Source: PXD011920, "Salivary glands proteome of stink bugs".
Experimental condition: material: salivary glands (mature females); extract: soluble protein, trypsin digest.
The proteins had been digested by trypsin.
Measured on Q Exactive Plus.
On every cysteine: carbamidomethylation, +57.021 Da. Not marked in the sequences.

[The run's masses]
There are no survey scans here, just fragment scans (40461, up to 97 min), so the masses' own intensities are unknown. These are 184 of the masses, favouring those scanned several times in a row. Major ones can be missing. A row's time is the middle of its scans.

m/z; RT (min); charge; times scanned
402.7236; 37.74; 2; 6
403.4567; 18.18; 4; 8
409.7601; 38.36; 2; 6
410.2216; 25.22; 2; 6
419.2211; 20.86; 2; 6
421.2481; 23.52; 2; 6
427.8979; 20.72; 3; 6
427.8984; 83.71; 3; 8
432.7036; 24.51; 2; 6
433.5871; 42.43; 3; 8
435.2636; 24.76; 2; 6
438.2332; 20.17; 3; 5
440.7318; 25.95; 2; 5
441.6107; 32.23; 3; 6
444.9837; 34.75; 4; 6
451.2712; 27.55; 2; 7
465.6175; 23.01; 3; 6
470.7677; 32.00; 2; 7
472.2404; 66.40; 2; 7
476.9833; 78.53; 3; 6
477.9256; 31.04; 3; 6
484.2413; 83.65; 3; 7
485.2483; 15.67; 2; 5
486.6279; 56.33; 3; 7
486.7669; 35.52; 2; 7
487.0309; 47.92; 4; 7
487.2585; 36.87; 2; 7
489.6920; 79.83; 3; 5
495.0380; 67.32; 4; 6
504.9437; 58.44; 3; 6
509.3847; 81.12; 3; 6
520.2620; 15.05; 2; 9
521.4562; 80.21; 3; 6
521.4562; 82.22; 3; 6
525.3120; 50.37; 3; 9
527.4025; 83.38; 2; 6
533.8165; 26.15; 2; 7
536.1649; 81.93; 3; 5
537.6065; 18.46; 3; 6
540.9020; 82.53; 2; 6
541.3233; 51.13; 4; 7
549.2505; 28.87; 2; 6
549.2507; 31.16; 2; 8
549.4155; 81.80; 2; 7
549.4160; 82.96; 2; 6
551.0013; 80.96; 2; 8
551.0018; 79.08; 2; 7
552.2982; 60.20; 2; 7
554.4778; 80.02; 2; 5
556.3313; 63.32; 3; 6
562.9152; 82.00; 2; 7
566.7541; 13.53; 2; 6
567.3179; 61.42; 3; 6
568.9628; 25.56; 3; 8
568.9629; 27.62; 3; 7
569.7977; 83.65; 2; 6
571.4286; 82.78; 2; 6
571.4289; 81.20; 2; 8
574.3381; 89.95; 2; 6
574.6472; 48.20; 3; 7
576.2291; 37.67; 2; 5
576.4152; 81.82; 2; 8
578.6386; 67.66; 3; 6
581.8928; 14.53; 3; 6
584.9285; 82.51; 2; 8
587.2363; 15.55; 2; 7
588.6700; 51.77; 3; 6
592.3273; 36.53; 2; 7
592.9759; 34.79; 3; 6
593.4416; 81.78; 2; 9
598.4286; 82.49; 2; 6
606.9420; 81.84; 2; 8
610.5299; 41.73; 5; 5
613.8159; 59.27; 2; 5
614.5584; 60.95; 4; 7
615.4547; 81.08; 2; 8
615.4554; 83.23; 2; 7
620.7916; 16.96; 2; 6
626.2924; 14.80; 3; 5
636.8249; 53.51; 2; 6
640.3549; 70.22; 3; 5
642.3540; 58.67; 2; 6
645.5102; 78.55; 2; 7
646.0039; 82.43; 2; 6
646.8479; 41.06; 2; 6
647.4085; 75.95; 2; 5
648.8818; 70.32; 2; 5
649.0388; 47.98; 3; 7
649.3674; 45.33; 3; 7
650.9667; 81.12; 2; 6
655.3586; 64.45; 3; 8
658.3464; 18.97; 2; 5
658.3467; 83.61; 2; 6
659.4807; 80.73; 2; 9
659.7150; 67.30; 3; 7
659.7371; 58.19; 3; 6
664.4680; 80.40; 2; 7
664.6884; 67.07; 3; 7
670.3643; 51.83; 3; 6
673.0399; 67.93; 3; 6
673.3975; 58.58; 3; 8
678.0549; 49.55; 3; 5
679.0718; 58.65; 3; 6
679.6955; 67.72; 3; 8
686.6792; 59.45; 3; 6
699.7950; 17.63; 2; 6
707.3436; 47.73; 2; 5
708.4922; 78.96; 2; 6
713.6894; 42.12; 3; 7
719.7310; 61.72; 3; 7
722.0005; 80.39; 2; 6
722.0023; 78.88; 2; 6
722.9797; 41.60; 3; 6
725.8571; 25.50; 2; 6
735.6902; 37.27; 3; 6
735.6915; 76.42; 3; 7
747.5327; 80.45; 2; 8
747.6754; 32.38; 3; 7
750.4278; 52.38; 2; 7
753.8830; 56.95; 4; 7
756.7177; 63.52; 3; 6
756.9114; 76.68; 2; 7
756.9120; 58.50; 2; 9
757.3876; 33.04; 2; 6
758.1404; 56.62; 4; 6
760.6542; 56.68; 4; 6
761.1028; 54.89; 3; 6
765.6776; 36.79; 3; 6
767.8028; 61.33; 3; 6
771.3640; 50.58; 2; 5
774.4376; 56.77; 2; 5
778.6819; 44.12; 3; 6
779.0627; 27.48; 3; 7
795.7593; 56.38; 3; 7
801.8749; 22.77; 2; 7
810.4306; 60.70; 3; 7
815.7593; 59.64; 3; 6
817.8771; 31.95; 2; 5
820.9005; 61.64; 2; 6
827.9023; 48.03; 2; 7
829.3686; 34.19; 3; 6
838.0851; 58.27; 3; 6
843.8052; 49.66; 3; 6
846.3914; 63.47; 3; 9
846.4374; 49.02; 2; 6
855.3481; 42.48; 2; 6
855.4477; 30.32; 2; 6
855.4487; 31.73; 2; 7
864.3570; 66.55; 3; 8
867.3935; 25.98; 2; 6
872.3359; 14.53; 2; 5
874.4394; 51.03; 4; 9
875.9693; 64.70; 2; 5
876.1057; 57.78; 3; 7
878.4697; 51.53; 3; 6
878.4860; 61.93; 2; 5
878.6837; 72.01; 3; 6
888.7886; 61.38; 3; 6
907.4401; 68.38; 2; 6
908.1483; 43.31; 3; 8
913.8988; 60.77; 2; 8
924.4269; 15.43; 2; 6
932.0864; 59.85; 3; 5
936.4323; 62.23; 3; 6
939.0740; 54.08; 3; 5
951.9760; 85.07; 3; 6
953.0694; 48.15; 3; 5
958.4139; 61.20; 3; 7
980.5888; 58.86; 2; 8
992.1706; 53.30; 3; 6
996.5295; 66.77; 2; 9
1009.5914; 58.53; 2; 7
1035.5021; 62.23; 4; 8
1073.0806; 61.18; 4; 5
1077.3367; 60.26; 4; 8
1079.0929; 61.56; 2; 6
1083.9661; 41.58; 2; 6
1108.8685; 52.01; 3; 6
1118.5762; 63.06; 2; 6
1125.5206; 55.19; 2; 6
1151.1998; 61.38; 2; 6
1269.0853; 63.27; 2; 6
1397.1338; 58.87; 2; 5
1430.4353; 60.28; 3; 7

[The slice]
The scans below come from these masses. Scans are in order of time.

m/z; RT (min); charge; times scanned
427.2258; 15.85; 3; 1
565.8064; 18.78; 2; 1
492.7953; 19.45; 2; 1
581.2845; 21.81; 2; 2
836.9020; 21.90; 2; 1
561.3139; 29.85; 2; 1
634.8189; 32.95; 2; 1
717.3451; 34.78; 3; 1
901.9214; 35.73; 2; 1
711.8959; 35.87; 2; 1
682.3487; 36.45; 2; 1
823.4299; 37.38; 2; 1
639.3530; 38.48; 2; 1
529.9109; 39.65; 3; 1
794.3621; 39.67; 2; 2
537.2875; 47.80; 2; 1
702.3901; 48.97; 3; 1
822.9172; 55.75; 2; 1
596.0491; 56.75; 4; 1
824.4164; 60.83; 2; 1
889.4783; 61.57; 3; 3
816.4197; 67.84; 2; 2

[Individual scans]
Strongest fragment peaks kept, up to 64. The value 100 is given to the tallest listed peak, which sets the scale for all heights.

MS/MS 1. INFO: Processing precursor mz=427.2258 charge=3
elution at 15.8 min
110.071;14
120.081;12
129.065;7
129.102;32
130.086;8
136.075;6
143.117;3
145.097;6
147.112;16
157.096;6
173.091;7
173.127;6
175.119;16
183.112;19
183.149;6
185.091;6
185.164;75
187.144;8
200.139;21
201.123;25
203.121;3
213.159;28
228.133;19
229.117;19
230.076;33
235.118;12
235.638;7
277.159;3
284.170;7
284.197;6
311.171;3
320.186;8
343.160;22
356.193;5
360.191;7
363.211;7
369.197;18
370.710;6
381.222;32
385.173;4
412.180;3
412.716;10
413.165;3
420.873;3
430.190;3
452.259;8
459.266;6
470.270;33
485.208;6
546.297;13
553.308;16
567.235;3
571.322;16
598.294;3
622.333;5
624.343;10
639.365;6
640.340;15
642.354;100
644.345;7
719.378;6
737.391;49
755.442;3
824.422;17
Fragment matches:
110.07 → imm. H
129.10 → y(1)-H2O
130.09 → y(1)-NH3
147.11 → y(1)
201.12 → a(2)
229.12 → b(2)
277.16 → y(5)^2
284.17 → y(2)
343.16 → b(3)
360.19 → y(7)-H2O^2
363.21 → y(3)-H2O
369.20 → y(7)^2
381.22 → y(3)
412.72 → y(8)^2
430.19 → DNLS internal
452.26 → y(4)
553.31 → y(5)
622.33 → y(6)-H2O
719.38 → y(7)-H2O
737.39 → y(7)
824.42 → y(8)
Candidates, best first:
1) LDNLSPSTAPHK | high

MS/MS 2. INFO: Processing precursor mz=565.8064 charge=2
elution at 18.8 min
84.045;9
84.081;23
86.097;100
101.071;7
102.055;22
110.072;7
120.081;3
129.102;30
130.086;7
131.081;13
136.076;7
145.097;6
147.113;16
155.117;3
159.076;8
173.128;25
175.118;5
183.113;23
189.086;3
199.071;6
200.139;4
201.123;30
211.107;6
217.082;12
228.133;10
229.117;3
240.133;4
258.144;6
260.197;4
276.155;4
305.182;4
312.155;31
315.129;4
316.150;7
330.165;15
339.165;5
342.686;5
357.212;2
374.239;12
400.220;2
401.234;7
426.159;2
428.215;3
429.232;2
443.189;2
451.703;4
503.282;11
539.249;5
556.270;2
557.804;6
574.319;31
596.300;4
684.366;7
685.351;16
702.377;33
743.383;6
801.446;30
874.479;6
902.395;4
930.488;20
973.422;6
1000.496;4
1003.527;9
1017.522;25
Fragment matches:
84.05 → imm. E-H2O
84.08 → imm. K-NH3
86.10 → imm. L/I
101.07 → imm. Q
102.06 → imm. E
129.10 → y(1)-H2O
130.09 → y(1)-NH3
147.11 → y(1)
173.13 → a(2)
183.11 → b(2)-H2O
189.09 → SE-CO internal
199.07 → SE-H2O internal
200.14 → VQ-CO internal
201.12 → b(2)
211.11 → EV-H2O internal
217.08 → SE internal
228.13 → VQ internal
229.12 → EV internal
260.20 → y(2)
312.16 → b(3)-H2O
315.13 → AEN internal
316.15 → SEV internal
330.17 → b(3)
342.69 → y(6)-H2O^2
357.21 → y(3)-NH3
374.24 → y(3)
428.22 → EVQA internal
429.23 → b(4)
443.19 → QAEN internal
503.28 → y(4)
574.32 → y(5)
684.37 → y(6)-H2O
685.35 → y(6)-NH3
702.38 → y(6)
801.45 → y(7)
930.49 → y(8)
1000.50 → y(9)-NH3
1017.52 → y(9)
Candidates, best first:
1) LSEVQAENIK | high

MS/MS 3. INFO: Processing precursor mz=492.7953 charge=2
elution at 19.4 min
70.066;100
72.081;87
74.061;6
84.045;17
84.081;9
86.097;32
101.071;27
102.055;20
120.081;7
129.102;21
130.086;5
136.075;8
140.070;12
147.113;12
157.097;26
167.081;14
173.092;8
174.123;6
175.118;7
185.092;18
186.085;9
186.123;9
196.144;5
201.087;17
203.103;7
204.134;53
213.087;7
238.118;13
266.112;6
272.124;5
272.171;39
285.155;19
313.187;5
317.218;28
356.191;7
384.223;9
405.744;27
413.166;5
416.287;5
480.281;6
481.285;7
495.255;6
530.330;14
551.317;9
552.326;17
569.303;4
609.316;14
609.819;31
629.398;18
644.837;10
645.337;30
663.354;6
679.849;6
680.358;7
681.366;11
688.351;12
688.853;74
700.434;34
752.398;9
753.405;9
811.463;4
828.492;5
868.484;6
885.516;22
Fragment matches:
72.08 → imm. V
84.05 → imm. Q-NH3
84.08 → imm. K-NH3
86.10 → imm. L/I
101.07 → imm. Q
129.10 → a(2)
130.09 → y(1)-NH3
147.11 → y(1)
157.10 → b(2)
186.12 → y(2)-H2O
204.13 → y(2)
285.16 → b(3)
313.19 → VNV internal
317.22 → y(3)
356.19 → b(4)
384.22 → AVNV internal
416.29 → y(4)
530.33 → y(5)
569.30 → b(6)
629.40 → y(6)
700.43 → y(7)
811.46 → y(8)-NH3
828.49 → y(8)
868.48 → y(9)-NH3
885.52 → y(9)
Candidates, best first:
1) VGQAVNVIGK | high

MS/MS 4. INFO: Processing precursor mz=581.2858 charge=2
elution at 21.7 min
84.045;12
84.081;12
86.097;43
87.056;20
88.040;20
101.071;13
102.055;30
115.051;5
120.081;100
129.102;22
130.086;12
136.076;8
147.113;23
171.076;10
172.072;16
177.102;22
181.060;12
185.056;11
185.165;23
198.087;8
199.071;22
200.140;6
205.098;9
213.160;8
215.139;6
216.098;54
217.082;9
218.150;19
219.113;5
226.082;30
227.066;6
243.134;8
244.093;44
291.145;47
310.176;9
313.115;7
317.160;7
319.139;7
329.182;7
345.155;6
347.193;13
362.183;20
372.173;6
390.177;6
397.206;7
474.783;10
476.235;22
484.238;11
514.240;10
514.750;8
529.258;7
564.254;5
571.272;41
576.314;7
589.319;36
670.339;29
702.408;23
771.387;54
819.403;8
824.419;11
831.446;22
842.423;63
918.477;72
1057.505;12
Fragment matches:
84.05 → imm. E-H2O
84.08 → imm. K-NH3
86.10 → imm. L/I
87.06 → a(1)
102.06 → imm. E
129.10 → y(1)-H2O
130.09 → y(1)-NH3
147.11 → y(1)
200.14 → y(2)-H2O
216.10 → a(2)
218.15 → y(2)
226.08 → b(2)-H2O
227.07 → b(2)-NH3
244.09 → b(2)
313.12 → b(3)-H2O
329.18 → y(3)-H2O
347.19 → y(3)
476.24 → y(4)
589.32 → y(5)
702.41 → y(6)
831.45 → y(7)
918.48 → y(8)
Candidates, best first:
1) NESEILEEAK | high

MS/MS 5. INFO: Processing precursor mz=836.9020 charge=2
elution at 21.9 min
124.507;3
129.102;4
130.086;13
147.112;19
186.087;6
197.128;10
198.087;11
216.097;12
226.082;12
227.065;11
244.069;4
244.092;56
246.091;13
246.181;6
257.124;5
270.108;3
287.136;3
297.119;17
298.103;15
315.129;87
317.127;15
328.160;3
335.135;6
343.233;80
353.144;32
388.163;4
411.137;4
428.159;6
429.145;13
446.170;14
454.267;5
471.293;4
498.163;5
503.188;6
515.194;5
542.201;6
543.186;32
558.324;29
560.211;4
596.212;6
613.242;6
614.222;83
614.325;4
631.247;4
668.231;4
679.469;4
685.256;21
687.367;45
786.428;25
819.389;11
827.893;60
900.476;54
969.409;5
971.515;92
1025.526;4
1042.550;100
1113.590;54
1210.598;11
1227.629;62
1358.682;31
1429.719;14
Fragment matches:
129.10 → y(1)-H2O
130.09 → y(1)-NH3
147.11 → y(1)
186.09 → NA internal
197.13 → PV internal
216.10 → a(2)
226.08 → b(2)-H2O
227.07 → b(2)-NH3
244.09 → b(2)
246.09 → MN internal
246.18 → y(2)
257.12 → NAA internal
287.14 → a(3)
297.12 → b(3)-H2O
298.10 → b(3)-NH3
315.13 → b(3)
317.13 → AMN internal
328.16 → NAAA internal
343.23 → y(3)
388.16 → AMNA internal
428.16 → b(4)-H2O
429.15 → b(4)-NH3
446.17 → b(4)
454.27 → y(4)-NH3
471.29 → y(4)
542.20 → b(5)-H2O
543.19 → b(5)-NH3
558.32 → y(5)
560.21 → b(5)
613.24 → b(6)-H2O
614.22 → b(6)-NH3
614.33 → y(12)^2
631.25 → b(6)
685.26 → b(7)-NH3
687.37 → y(6)
786.43 → y(7)
827.89 → precursor-H2O^2
900.48 → y(8)
969.41 → b(10)-NH3
971.52 → y(9)
1025.53 → y(10)-NH3
1042.55 → y(10)
1113.59 → y(11)
1210.60 → y(12)-NH3
1227.63 → y(12)
1358.68 → y(13)
1429.72 → y(14)
Candidates, best first:
1) QDAMNAAANVESQPVK | high

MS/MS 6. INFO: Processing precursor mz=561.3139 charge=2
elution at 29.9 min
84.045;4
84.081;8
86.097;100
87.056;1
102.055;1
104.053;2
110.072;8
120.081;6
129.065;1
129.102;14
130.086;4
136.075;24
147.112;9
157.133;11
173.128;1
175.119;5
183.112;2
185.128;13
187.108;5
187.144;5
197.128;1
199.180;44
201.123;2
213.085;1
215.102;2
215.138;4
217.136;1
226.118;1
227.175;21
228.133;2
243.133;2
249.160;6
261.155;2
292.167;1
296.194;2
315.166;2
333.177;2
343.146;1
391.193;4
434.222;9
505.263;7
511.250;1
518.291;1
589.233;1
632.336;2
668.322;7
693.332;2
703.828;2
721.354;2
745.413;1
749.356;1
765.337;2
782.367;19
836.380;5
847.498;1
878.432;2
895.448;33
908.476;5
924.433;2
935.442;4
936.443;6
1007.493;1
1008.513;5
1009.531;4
Fragment matches:
84.05 → imm. E-H2O
84.08 → imm. K-NH3
86.10 → imm. L/I
87.06 → imm. N
102.06 → imm. E
129.10 → y(1)-H2O
130.09 → y(1)-NH3
136.08 → imm. Y
147.11 → y(1)
199.18 → a(2)
227.18 → b(2)
228.13 → LN internal
315.17 → y(3)-H2O
333.18 → y(3)
391.19 → LNY internal
434.22 → y(4)
505.26 → y(5)
668.32 → y(6)
765.34 → y(7)-NH3
782.37 → y(7)
878.43 → y(8)-NH3
895.45 → y(8)
Candidates, best first:
1) LLLNYATGEK | high

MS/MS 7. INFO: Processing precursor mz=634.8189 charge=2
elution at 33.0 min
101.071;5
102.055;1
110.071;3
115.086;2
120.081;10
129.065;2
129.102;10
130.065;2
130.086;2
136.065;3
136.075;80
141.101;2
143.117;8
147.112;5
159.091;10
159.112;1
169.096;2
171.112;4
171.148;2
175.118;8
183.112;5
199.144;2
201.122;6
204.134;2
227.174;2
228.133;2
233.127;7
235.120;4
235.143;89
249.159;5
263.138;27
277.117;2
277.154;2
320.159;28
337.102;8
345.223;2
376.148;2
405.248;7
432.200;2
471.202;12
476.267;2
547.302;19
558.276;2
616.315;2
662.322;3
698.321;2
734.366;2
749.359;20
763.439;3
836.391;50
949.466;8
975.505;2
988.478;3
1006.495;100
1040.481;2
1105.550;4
Fragment matches:
136.08 → imm. Y
143.12 → GL-CO internal
171.11 → GL internal
175.12 → y(1)
183.11 → LS-H2O internal
201.12 → LS internal
235.14 → a(2)
263.14 → b(2)
320.16 → b(3)
345.22 → y(3)
476.27 → y(4)
547.30 → y(5)
662.32 → y(6)
749.36 → y(7)
836.39 → y(8)
949.47 → y(9)
988.48 → y(10)-H2O
1006.50 → y(10)
Candidates, best first:
1) YVGLSSDAMGLR | high

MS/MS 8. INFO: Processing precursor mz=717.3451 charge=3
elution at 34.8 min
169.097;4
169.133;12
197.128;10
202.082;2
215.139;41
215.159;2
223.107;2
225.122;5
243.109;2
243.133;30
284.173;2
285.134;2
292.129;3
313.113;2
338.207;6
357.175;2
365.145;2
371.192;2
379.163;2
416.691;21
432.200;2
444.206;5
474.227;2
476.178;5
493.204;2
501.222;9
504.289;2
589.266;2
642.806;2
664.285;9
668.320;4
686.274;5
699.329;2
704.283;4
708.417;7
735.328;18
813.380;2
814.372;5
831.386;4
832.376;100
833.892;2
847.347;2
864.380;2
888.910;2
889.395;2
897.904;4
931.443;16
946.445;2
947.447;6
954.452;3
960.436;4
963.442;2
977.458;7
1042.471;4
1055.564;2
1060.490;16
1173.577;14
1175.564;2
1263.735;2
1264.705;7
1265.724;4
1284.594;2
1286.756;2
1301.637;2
Fragment matches:
169.10 → PA internal
169.13 → VP-CO internal
197.13 → VP internal
202.08 → NS internal
215.14 → a(2)
225.12 → b(2)-H2O
243.13 → b(2)
284.17 → y(2)
292.13 → YQ internal
338.21 → b(3)-H2O
357.18 → IEN internal
365.15 → NSY internal
371.19 → QLE internal
379.16 → SYQ internal
416.69 → y(7)^2
444.21 → y(3)
493.20 → NSYQ internal
501.22 → y(4)
642.81 → y(11)-NH3^2
664.29 → y(5)
668.32 → b(6)-H2O
686.27 → PAYGCH internal
735.33 → y(6)
831.39 → b(7)-H2O
832.38 → y(7)
888.91 → y(15)-H2O^2
889.40 → y(15)-NH3^2
897.90 → y(15)^2
931.44 → y(8)
954.45 → y(16)^2
960.44 → b(8)-NH3
977.46 → b(8)
1042.47 → y(9)-H2O
1060.49 → y(9)
1173.58 → y(10)
1284.59 → y(11)-NH3
1301.64 → y(11)
Candidates, best first:
1) EIIENSYQLEVPAYGCHK | high

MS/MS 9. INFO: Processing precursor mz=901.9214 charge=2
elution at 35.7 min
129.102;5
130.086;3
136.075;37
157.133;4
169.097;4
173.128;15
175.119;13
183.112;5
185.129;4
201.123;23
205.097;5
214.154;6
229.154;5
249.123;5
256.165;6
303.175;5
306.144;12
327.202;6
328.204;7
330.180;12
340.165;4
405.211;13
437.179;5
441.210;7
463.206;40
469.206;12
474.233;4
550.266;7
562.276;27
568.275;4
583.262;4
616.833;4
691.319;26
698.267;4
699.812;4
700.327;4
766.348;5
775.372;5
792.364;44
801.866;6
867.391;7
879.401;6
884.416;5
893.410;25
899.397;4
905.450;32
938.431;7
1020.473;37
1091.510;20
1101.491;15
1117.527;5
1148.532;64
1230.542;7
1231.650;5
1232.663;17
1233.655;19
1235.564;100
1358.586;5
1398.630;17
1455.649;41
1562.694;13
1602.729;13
Fragment matches:
136.08 → imm. Y
173.13 → a(2)
175.12 → y(1)
183.11 → b(2)-H2O
201.12 → b(2)
205.10 → FG internal
249.12 → TF internal
303.18 → y(2)
306.14 → TFG internal
330.18 → b(3)-H2O
405.21 → b(4)
463.21 → y(3)
469.21 → TFGY internal
550.27 → b(5)-H2O
562.28 → y(4)
568.28 → b(5)
691.32 → y(5)
699.81 → y(12)^2
792.36 → y(6)
801.87 → y(14)^2
893.41 → precursor-NH3^2
905.45 → y(7)
1020.47 → y(8)
1091.51 → y(9)
1148.53 → y(10)
1235.56 → y(11)
1398.63 → y(12)
1455.65 → y(13)
1602.73 → y(14)
Candidates, best first:
1) VTFGYSGADLTEVCQR | high

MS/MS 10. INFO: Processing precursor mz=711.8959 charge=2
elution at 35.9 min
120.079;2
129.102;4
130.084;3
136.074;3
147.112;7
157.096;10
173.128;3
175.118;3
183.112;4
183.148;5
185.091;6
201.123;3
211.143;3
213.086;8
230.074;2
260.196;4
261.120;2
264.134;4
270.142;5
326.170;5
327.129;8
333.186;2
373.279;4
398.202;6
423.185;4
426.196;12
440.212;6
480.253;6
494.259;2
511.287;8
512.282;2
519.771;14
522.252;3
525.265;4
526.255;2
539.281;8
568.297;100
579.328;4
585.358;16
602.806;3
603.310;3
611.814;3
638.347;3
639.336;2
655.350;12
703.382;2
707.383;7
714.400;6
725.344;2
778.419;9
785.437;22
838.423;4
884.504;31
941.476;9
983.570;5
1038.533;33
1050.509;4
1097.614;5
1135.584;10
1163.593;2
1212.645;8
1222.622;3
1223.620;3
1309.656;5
Fragment matches:
129.10 → y(1)-H2O
130.08 → y(1)-NH3
147.11 → y(1)
183.15 → a(2)
211.14 → b(2)
260.20 → y(2)
326.17 → b(3)
327.13 → PDN internal
373.28 → y(3)
423.19 → b(4)-NH3
426.20 → PDNV internal
440.21 → b(4)
511.29 → a(5)
522.25 → b(5)-NH3
525.27 → PDNVV internal
539.28 → b(5)
585.36 → y(5)
638.35 → b(6)
655.35 → y(12)^2
703.38 → precursor-NH3^2
714.40 → y(6)
785.44 → y(7)
838.42 → b(8)
884.50 → y(8)
983.57 → y(9)
1050.51 → b(10)
1097.61 → y(10)
1163.59 → b(11)
1212.65 → y(11)
Candidates, best first:
1) LPDNVVAEPDLIK | high
Another precursor seems to contribute: ISSPPYAQVFASR (2+), giving y(1) 175.12, b(2) 201.12, y(3) 333.19, y(4) 480.25, y(6) 707.38, y(7) 778.42, y(8) 941.48, y(9) 1038.53, y(10) 1135.58, y(11) 1222.62, y(12) 1309.66

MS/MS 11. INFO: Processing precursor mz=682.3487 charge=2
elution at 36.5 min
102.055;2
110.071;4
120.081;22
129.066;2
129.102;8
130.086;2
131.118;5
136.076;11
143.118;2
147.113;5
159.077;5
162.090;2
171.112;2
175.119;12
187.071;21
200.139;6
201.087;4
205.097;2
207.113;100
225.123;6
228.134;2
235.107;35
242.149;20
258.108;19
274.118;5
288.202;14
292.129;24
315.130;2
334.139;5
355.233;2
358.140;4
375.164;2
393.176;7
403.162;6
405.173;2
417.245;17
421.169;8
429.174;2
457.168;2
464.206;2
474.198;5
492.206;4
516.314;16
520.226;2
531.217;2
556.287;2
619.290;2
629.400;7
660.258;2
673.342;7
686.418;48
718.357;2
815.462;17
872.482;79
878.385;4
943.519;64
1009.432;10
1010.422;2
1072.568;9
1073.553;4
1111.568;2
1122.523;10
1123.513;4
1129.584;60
Fragment matches:
102.06 → imm. E
120.08 → imm. F
129.07 → AG internal
143.12 → GL-CO internal
159.08 → GE-CO internal
171.11 → GL internal
175.12 → y(1)
187.07 → GE internal
201.09 → EA internal
205.10 → FG internal
207.11 → a(2)
235.11 → b(2)
258.11 → GEA internal
274.12 → b(3)-H2O
288.20 → y(2)
292.13 → b(3)
315.13 → GEAG internal
334.14 → FGE internal
393.18 → a(4)
403.16 → b(4)-H2O
405.17 → FGEA internal
417.25 → y(3)
421.17 → b(4)
474.20 → b(5)-H2O
492.21 → b(5)
516.31 → y(4)
531.22 → b(6)-H2O
556.29 → y(11)-H2O^2
629.40 → y(5)
660.26 → b(7)-H2O
673.34 → precursor-H2O^2
686.42 → y(6)
815.46 → y(7)
872.48 → y(8)
943.52 → y(9)
1072.57 → y(10)
1111.57 → y(11)-H2O
1129.58 → y(11)
Candidates, best first:
1) SFGEAGEGLVELR | high

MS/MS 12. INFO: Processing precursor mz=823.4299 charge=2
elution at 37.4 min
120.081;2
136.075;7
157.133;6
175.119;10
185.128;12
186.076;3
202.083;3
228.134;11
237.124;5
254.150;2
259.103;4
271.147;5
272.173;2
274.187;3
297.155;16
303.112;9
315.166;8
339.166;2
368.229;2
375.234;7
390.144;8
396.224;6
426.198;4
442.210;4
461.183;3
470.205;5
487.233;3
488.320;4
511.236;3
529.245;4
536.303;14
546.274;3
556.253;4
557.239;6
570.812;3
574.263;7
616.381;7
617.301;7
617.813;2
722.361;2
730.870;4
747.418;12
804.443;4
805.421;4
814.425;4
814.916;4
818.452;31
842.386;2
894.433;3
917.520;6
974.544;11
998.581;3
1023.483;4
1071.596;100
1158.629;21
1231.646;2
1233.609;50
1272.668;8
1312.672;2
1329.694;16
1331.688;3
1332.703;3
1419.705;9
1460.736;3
Fragment matches:
157.13 → a(2)
175.12 → y(1)
185.13 → b(2)
202.08 → NS internal
228.13 → GVA internal
254.15 → PGV internal
259.10 → GNS internal
274.19 → y(2)
303.11 → MGN internal
375.23 → y(3)
390.14 → MGNS internal
470.21 → b(5)-NH3
487.23 → b(5)
488.32 → y(4)
536.30 → y(10)^2
546.27 → a(6)
556.25 → b(6)-H2O
557.24 → b(6)-NH3
570.81 → y(11)-H2O^2
574.26 → b(6)
616.38 → y(5)
722.36 → y(14)-NH3^2
730.87 → y(14)^2
747.42 → y(6)
814.43 → precursor-NH3^2
818.45 → y(7)
917.52 → y(8)
974.54 → y(9)
1071.60 → y(10)
1158.63 → y(11)
1272.67 → y(12)
1312.67 → y(13)-NH3
1329.69 → y(13)
1460.74 → y(14)
Candidates, best first:
1) LAMGNSPGVAMQLTVR at M+1 | high

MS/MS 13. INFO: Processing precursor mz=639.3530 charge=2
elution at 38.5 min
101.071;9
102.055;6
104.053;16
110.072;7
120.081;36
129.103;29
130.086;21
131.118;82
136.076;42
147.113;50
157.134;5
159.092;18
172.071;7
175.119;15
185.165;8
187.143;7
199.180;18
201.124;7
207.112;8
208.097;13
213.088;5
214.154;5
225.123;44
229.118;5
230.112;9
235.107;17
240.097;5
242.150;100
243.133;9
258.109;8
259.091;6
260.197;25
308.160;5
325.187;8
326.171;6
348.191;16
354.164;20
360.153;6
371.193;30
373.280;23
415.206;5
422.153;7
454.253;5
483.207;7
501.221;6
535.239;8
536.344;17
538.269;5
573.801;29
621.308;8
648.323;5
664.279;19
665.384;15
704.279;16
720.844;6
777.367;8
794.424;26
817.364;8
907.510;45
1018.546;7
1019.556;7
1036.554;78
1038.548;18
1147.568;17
Fragment matches:
101.07 → imm. Q
102.06 → imm. E
129.10 → y(1)-H2O
130.09 → y(1)-NH3
136.08 → imm. Y
147.11 → y(1)
214.15 → a(2)
225.12 → b(2)-NH3
230.11 → QE-CO internal
240.10 → QE-H2O internal
242.15 → b(2)
243.13 → EL internal
258.11 → QE internal
259.09 → EE internal
260.20 → y(2)
354.16 → b(3)-NH3
371.19 → b(3)
373.28 → y(3)
422.15 → EEY internal
501.22 → ELEE internal
535.24 → LEEY internal
536.34 → y(4)
573.80 → y(9)-H2O^2
665.38 → y(5)
794.42 → y(6)
907.51 → y(7)
1018.55 → y(8)-H2O
1019.56 → y(8)-H2O iso1
1036.55 → y(8)
Candidates, best first:
1) LQELEEYIIK | high

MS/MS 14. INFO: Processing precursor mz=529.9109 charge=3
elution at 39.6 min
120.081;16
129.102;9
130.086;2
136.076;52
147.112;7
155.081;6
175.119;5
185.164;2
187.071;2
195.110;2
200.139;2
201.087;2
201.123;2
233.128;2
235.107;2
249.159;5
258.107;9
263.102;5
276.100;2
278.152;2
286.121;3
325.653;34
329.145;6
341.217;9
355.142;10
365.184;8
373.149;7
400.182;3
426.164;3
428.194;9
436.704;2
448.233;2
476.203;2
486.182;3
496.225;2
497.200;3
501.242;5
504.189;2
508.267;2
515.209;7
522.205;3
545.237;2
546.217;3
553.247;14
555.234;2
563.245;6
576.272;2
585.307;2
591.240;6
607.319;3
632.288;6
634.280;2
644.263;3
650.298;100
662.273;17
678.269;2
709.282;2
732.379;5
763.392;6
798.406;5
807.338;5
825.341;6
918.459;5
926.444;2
Fragment matches:
120.08 → imm. F
129.10 → y(1)-H2O
130.09 → y(1)-NH3
136.08 → imm. Y
147.11 → y(1)
155.08 → PG internal
187.07 → DA internal
201.09 → EA internal
235.11 → a(2)
258.11 → AGE internal
263.10 → b(2)
276.10 → GMS internal
278.15 → y(2)
286.12 → PGM internal
325.65 → y(6)^2
329.15 → AGEA internal
365.18 → y(3)
373.15 → b(4)-H2O
496.23 → y(4)
504.19 → PGMSM internal
553.25 → y(5)
563.25 → a(6)
591.24 → b(6)
632.29 → y(6)-H2O
634.28 → a(7)
644.26 → b(7)-H2O
650.30 → y(6)
662.27 → b(7)
825.34 → b(8)
926.44 → y(8)
Candidates, best first:
1) FDAGEAAYIPGMSMK | high

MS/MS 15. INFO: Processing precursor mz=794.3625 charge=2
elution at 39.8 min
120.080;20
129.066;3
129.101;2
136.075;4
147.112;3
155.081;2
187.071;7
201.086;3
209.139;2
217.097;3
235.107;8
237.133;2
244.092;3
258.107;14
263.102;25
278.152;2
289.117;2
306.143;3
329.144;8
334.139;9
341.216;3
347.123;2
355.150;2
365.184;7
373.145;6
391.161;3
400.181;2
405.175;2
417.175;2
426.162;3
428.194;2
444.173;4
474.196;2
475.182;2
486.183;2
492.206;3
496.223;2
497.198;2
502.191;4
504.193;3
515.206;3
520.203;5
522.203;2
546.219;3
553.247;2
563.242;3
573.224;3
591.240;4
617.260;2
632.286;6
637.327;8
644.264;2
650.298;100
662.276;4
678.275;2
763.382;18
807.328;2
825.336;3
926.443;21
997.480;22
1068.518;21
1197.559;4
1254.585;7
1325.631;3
The same neutral mass as scan 14, at another charge and at about the same time. The peaks in common include that scan's b(8), y(1), y(2), y(3), y(4), y(5), y(6) and y(8).
Fragment matches:
120.08 → imm. F
129.07 → AG internal
129.10 → y(1)-H2O
136.08 → imm. Y
147.11 → y(1)
155.08 → PG internal
187.07 → DA internal
201.09 → EA internal
235.11 → a(2)
244.09 → DAG internal
258.11 → AGE internal
263.10 → b(2)
278.15 → y(2)
306.14 → a(3)
329.14 → AGEA internal
334.14 → b(3)
365.18 → y(3)
373.15 → b(4)-H2O
391.16 → b(4)
492.21 → a(5)
496.22 → y(4)
502.19 → b(5)-H2O
504.19 → PGMSM internal
520.20 → b(5)
553.25 → y(5)
563.24 → a(6)
573.22 → b(6)-H2O
591.24 → b(6)
632.29 → y(6)-H2O
644.26 → b(7)-H2O
650.30 → y(6)
662.28 → b(7)
763.38 → y(7)
807.33 → b(8)-H2O
825.34 → b(8)
926.44 → y(8)
997.48 → y(9)
1068.52 → y(10)
1197.56 → y(11)
1254.59 → y(12)
Candidates, best first:
1) FDAGEAAYIPGMSMK | high

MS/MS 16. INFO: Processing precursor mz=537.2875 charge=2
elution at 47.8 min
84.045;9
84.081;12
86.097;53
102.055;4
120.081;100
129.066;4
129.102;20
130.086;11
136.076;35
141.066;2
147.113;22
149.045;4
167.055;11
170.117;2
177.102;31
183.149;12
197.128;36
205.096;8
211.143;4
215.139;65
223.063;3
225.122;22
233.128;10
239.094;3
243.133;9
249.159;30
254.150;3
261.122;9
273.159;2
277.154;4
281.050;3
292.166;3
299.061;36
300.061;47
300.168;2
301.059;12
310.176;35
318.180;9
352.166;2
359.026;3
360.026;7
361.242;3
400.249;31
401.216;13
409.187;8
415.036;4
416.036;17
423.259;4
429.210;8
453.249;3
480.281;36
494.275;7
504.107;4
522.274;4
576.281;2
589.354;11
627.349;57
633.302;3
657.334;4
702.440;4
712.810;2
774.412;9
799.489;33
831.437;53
Fragment matches:
84.05 → imm. E-H2O
84.08 → imm. K-NH3
86.10 → imm. L/I
102.06 → a(1)
120.08 → imm. F
129.10 → y(1)-H2O
130.09 → y(1)-NH3
136.08 → imm. Y
147.11 → y(1)
177.10 → GF-CO internal
205.10 → GF internal
215.14 → a(2)
225.12 → b(2)-H2O
243.13 → b(2)
249.16 → LY-CO internal
277.15 → LY internal
292.17 → y(2)-H2O
310.18 → y(2)
318.18 → LGF internal
352.17 → GFF internal
409.19 → GFFG internal
423.26 → y(3)
429.21 → b(4)-H2O
480.28 → y(4)
576.28 → b(5)-H2O
627.35 → y(5)
633.30 → b(6)-H2O
774.41 → y(6)
831.44 → y(7)
Candidates, best first:
1) ELGFFGLYK | high

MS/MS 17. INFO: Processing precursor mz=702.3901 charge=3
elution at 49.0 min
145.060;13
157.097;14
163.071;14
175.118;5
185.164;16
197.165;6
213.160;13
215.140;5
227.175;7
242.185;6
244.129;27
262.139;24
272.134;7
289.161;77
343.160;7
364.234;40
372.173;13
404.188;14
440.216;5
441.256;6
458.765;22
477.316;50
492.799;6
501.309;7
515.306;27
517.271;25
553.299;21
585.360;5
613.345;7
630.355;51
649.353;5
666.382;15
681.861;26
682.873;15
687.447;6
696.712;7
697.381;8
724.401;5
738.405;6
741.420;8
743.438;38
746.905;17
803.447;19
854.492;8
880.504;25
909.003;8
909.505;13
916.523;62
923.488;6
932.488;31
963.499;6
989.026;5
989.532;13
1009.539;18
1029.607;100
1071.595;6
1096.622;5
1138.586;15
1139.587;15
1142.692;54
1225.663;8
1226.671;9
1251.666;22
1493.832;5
Fragment matches:
175.12 → y(1)
227.18 → LL internal
242.19 → b(2)
272.13 → y(2)-NH3
289.16 → y(2)
343.16 → LDN internal
364.23 → HLI internal
372.17 → IEE internal
404.19 → y(3)
477.32 → HLIL internal
517.27 → y(4)
585.36 → a(5)
613.35 → b(5)
630.36 → y(5)
681.86 → b(12)^2
682.87 → y(11)^2
696.71 → precursor-NH3^3
738.41 → b(13)^2
741.42 → b(7)
743.44 → y(6)
746.91 → y(13)^2
803.45 → y(14)^2
854.49 → b(8)
880.50 → y(7)
909.00 → b(16)^2
909.51 → b(16)^2 iso1
923.49 → y(16)-H2O^2
932.49 → y(16)^2
989.03 → y(17)^2
1009.54 → y(8)
1096.62 → b(10)
1138.59 → y(9)
1139.59 → y(9) iso1
1225.66 → b(11)
1226.67 → b(11) iso1
1251.67 → y(10)
Candidates, best first:
1) KIEELGALLEEHLILDNR | low
2) KIEELGAILEEHLILDNR | low
These differ only by I and L, which have the same mass.

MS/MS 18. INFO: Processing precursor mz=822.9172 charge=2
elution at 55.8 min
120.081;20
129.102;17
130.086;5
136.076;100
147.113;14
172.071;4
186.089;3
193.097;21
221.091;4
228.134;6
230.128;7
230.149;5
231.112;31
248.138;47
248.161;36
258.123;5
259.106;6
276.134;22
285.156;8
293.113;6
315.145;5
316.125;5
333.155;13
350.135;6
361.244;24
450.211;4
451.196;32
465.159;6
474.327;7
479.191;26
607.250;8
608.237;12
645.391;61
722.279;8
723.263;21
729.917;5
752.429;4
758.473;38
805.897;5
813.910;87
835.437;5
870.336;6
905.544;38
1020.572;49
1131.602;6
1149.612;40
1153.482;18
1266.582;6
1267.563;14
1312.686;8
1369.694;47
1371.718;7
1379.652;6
Fragment matches:
120.08 → imm. F
129.10 → y(1)-H2O
130.09 → y(1)-NH3
136.08 → imm. Y
147.11 → y(1)
172.07 → GN internal
193.10 → GY-CO internal
221.09 → GY internal
228.13 → NL internal
230.15 → y(2)-H2O
248.14 → a(2)
248.16 → y(2)
258.12 → b(2)-H2O
259.11 → b(2)-NH3
276.13 → b(2)
285.16 → LGN internal
293.11 → YE internal
315.15 → b(3)-H2O
316.13 → b(3)-NH3
333.16 → b(3)
350.14 → GYE internal
361.24 → y(3)
465.16 → GYED internal
474.33 → y(4)
479.19 → b(4)-NH3
607.25 → b(5)-H2O
608.24 → b(5)-NH3
645.39 → y(6)
722.28 → b(6)-H2O
723.26 → b(6)-NH3
758.47 → y(7)
813.91 → precursor-H2O^2
870.34 → b(7)-NH3
905.54 → y(8)
1020.57 → y(9)
1131.60 → y(10)-H2O
1149.61 → y(10)
1153.48 → b(10)-H2O
1266.58 → b(11)-H2O
1267.56 → b(11)-NH3
1312.69 → y(11)
1369.69 → y(12)
1379.65 → b(12)-H2O
Candidates, best first:
1) QFGYEDFLGNLITK | high

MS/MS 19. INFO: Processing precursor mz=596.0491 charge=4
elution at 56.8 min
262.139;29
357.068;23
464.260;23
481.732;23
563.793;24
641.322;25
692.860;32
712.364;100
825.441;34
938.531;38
Fragment matches:
262.14 → y(2)
464.26 → b(4)
481.73 → b(9)-H2O^2
563.79 → y(10)^2
641.32 → y(5)
712.36 → y(6)
825.44 → y(7)
938.53 → y(8)
Candidates, best first:
1) INHVGDWGTQFGMLIAHLEDK | fairly high

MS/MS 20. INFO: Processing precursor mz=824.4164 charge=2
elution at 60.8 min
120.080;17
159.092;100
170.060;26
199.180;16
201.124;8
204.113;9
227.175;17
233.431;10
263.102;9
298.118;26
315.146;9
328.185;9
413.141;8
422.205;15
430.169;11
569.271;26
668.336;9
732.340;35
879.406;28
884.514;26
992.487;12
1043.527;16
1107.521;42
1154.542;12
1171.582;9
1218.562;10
Fragment matches:
120.08 → imm. F
159.09 → imm. W
199.18 → a(2)
227.18 → b(2)
315.15 → WQ internal
422.21 → y(3)
430.17 → WQD internal
569.27 → y(4)
668.34 → y(5)-CH4SO
732.34 → y(5)
879.41 → y(6)
992.49 → y(7)
1107.52 → y(8)
1171.58 → y(9)-CH4SO
1218.56 → y(9)-NH3
Candidates, best first:
1) LLWQDLFYFM(ox)QK | high

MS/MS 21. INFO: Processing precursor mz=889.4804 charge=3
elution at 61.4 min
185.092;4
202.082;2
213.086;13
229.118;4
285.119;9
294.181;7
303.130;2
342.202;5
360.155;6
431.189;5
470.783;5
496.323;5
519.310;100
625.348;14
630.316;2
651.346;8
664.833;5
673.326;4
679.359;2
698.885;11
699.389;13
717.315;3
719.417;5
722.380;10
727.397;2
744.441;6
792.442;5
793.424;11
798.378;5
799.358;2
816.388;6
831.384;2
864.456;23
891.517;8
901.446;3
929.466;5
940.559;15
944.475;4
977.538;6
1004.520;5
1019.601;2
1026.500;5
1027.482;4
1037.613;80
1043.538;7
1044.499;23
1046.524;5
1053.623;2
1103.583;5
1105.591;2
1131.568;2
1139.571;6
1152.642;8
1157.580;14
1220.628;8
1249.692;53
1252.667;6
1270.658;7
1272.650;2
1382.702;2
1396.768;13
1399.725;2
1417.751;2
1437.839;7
Fragment matches: no assignments
Candidates, best first: unassigned

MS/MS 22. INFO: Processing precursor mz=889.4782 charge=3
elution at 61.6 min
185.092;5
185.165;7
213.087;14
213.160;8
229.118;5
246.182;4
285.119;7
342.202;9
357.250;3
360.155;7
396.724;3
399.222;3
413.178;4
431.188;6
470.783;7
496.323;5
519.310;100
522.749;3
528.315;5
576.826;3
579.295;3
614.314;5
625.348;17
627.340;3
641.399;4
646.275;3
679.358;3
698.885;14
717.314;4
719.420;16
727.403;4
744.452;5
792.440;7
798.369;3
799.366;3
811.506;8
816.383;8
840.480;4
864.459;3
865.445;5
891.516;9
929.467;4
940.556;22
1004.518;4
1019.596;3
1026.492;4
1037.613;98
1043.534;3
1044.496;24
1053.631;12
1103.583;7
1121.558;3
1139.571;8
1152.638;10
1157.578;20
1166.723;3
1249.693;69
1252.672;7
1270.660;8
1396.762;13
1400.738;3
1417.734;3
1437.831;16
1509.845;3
Fragment matches: no assignments
Candidates, best first: none found

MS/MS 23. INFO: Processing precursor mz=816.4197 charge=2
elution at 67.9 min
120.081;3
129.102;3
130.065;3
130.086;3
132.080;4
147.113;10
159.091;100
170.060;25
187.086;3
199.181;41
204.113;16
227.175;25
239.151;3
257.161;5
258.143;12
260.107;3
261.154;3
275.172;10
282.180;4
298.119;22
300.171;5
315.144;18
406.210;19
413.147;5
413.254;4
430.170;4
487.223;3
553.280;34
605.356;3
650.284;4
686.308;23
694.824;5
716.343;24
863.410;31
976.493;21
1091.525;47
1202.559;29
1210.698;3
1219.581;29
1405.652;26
Against scan 20, this peptide measures about 15.99 Da lighter. The peaks in common include scan 20's b(2). Shifted by that mass: scan 20's y(3) to 406.21, y(4) to 553.28, y(5) to 716.34, y(6) to 863.41, y(7) to 976.49.
Fragment matches:
120.08 → imm. F
129.10 → y(1)-H2O
130.09 → y(1)-NH3
147.11 → y(1)
159.09 → imm. W
199.18 → a(2)
227.18 → b(2)
257.16 → y(2)-H2O
258.14 → y(2)-NH3
260.11 → MQ internal
275.17 → y(2)
300.17 → LW internal
315.14 → WQ internal
406.21 → y(3)
413.25 → b(3)
430.17 → WQD internal
553.28 → y(4)
694.82 → y(10)-NH3^2
716.34 → y(5)
863.41 → y(6)
976.49 → y(7)
1091.53 → y(8)
1202.56 → y(9)-NH3
1219.58 → y(9)
1405.65 → y(10)
Candidates, best first:
1) LLWQDLFYFMQK | high

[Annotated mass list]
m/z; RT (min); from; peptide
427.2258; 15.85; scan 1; LDNLSPSTAPHK
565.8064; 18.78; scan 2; LSEVQAENIK
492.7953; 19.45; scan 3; VGQAVNVIGK
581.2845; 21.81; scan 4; NESEILEEAK
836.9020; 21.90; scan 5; QDAMNAAANVESQPVK
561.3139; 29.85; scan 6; LLLNYATGEK
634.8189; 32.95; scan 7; YVGLSSDAMGLR
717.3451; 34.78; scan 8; EIIENSYQLEVPAYGCHK
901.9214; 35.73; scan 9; VTFGYSGADLTEVCQR
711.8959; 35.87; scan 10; LPDNVVAEPDLIK
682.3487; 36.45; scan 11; SFGEAGEGLVELR
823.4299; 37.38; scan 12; LAMGNSPGVAMQLTVR at M+1
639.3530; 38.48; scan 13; LQELEEYIIK
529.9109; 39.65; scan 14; FDAGEAAYIPGMSMK
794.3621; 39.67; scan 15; FDAGEAAYIPGMSMK
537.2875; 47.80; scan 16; ELGFFGLYK
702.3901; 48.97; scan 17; KIEELGALLEEHLILDNR (I or L uncertain)
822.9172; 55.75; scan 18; QFGYEDFLGNLITK
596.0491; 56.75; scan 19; INHVGDWGTQFGMLIAHLEDK
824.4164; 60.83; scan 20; LLWQDLFYFM(ox)QK
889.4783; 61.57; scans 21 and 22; unlabelled
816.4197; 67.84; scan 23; LLWQDLFYFMQK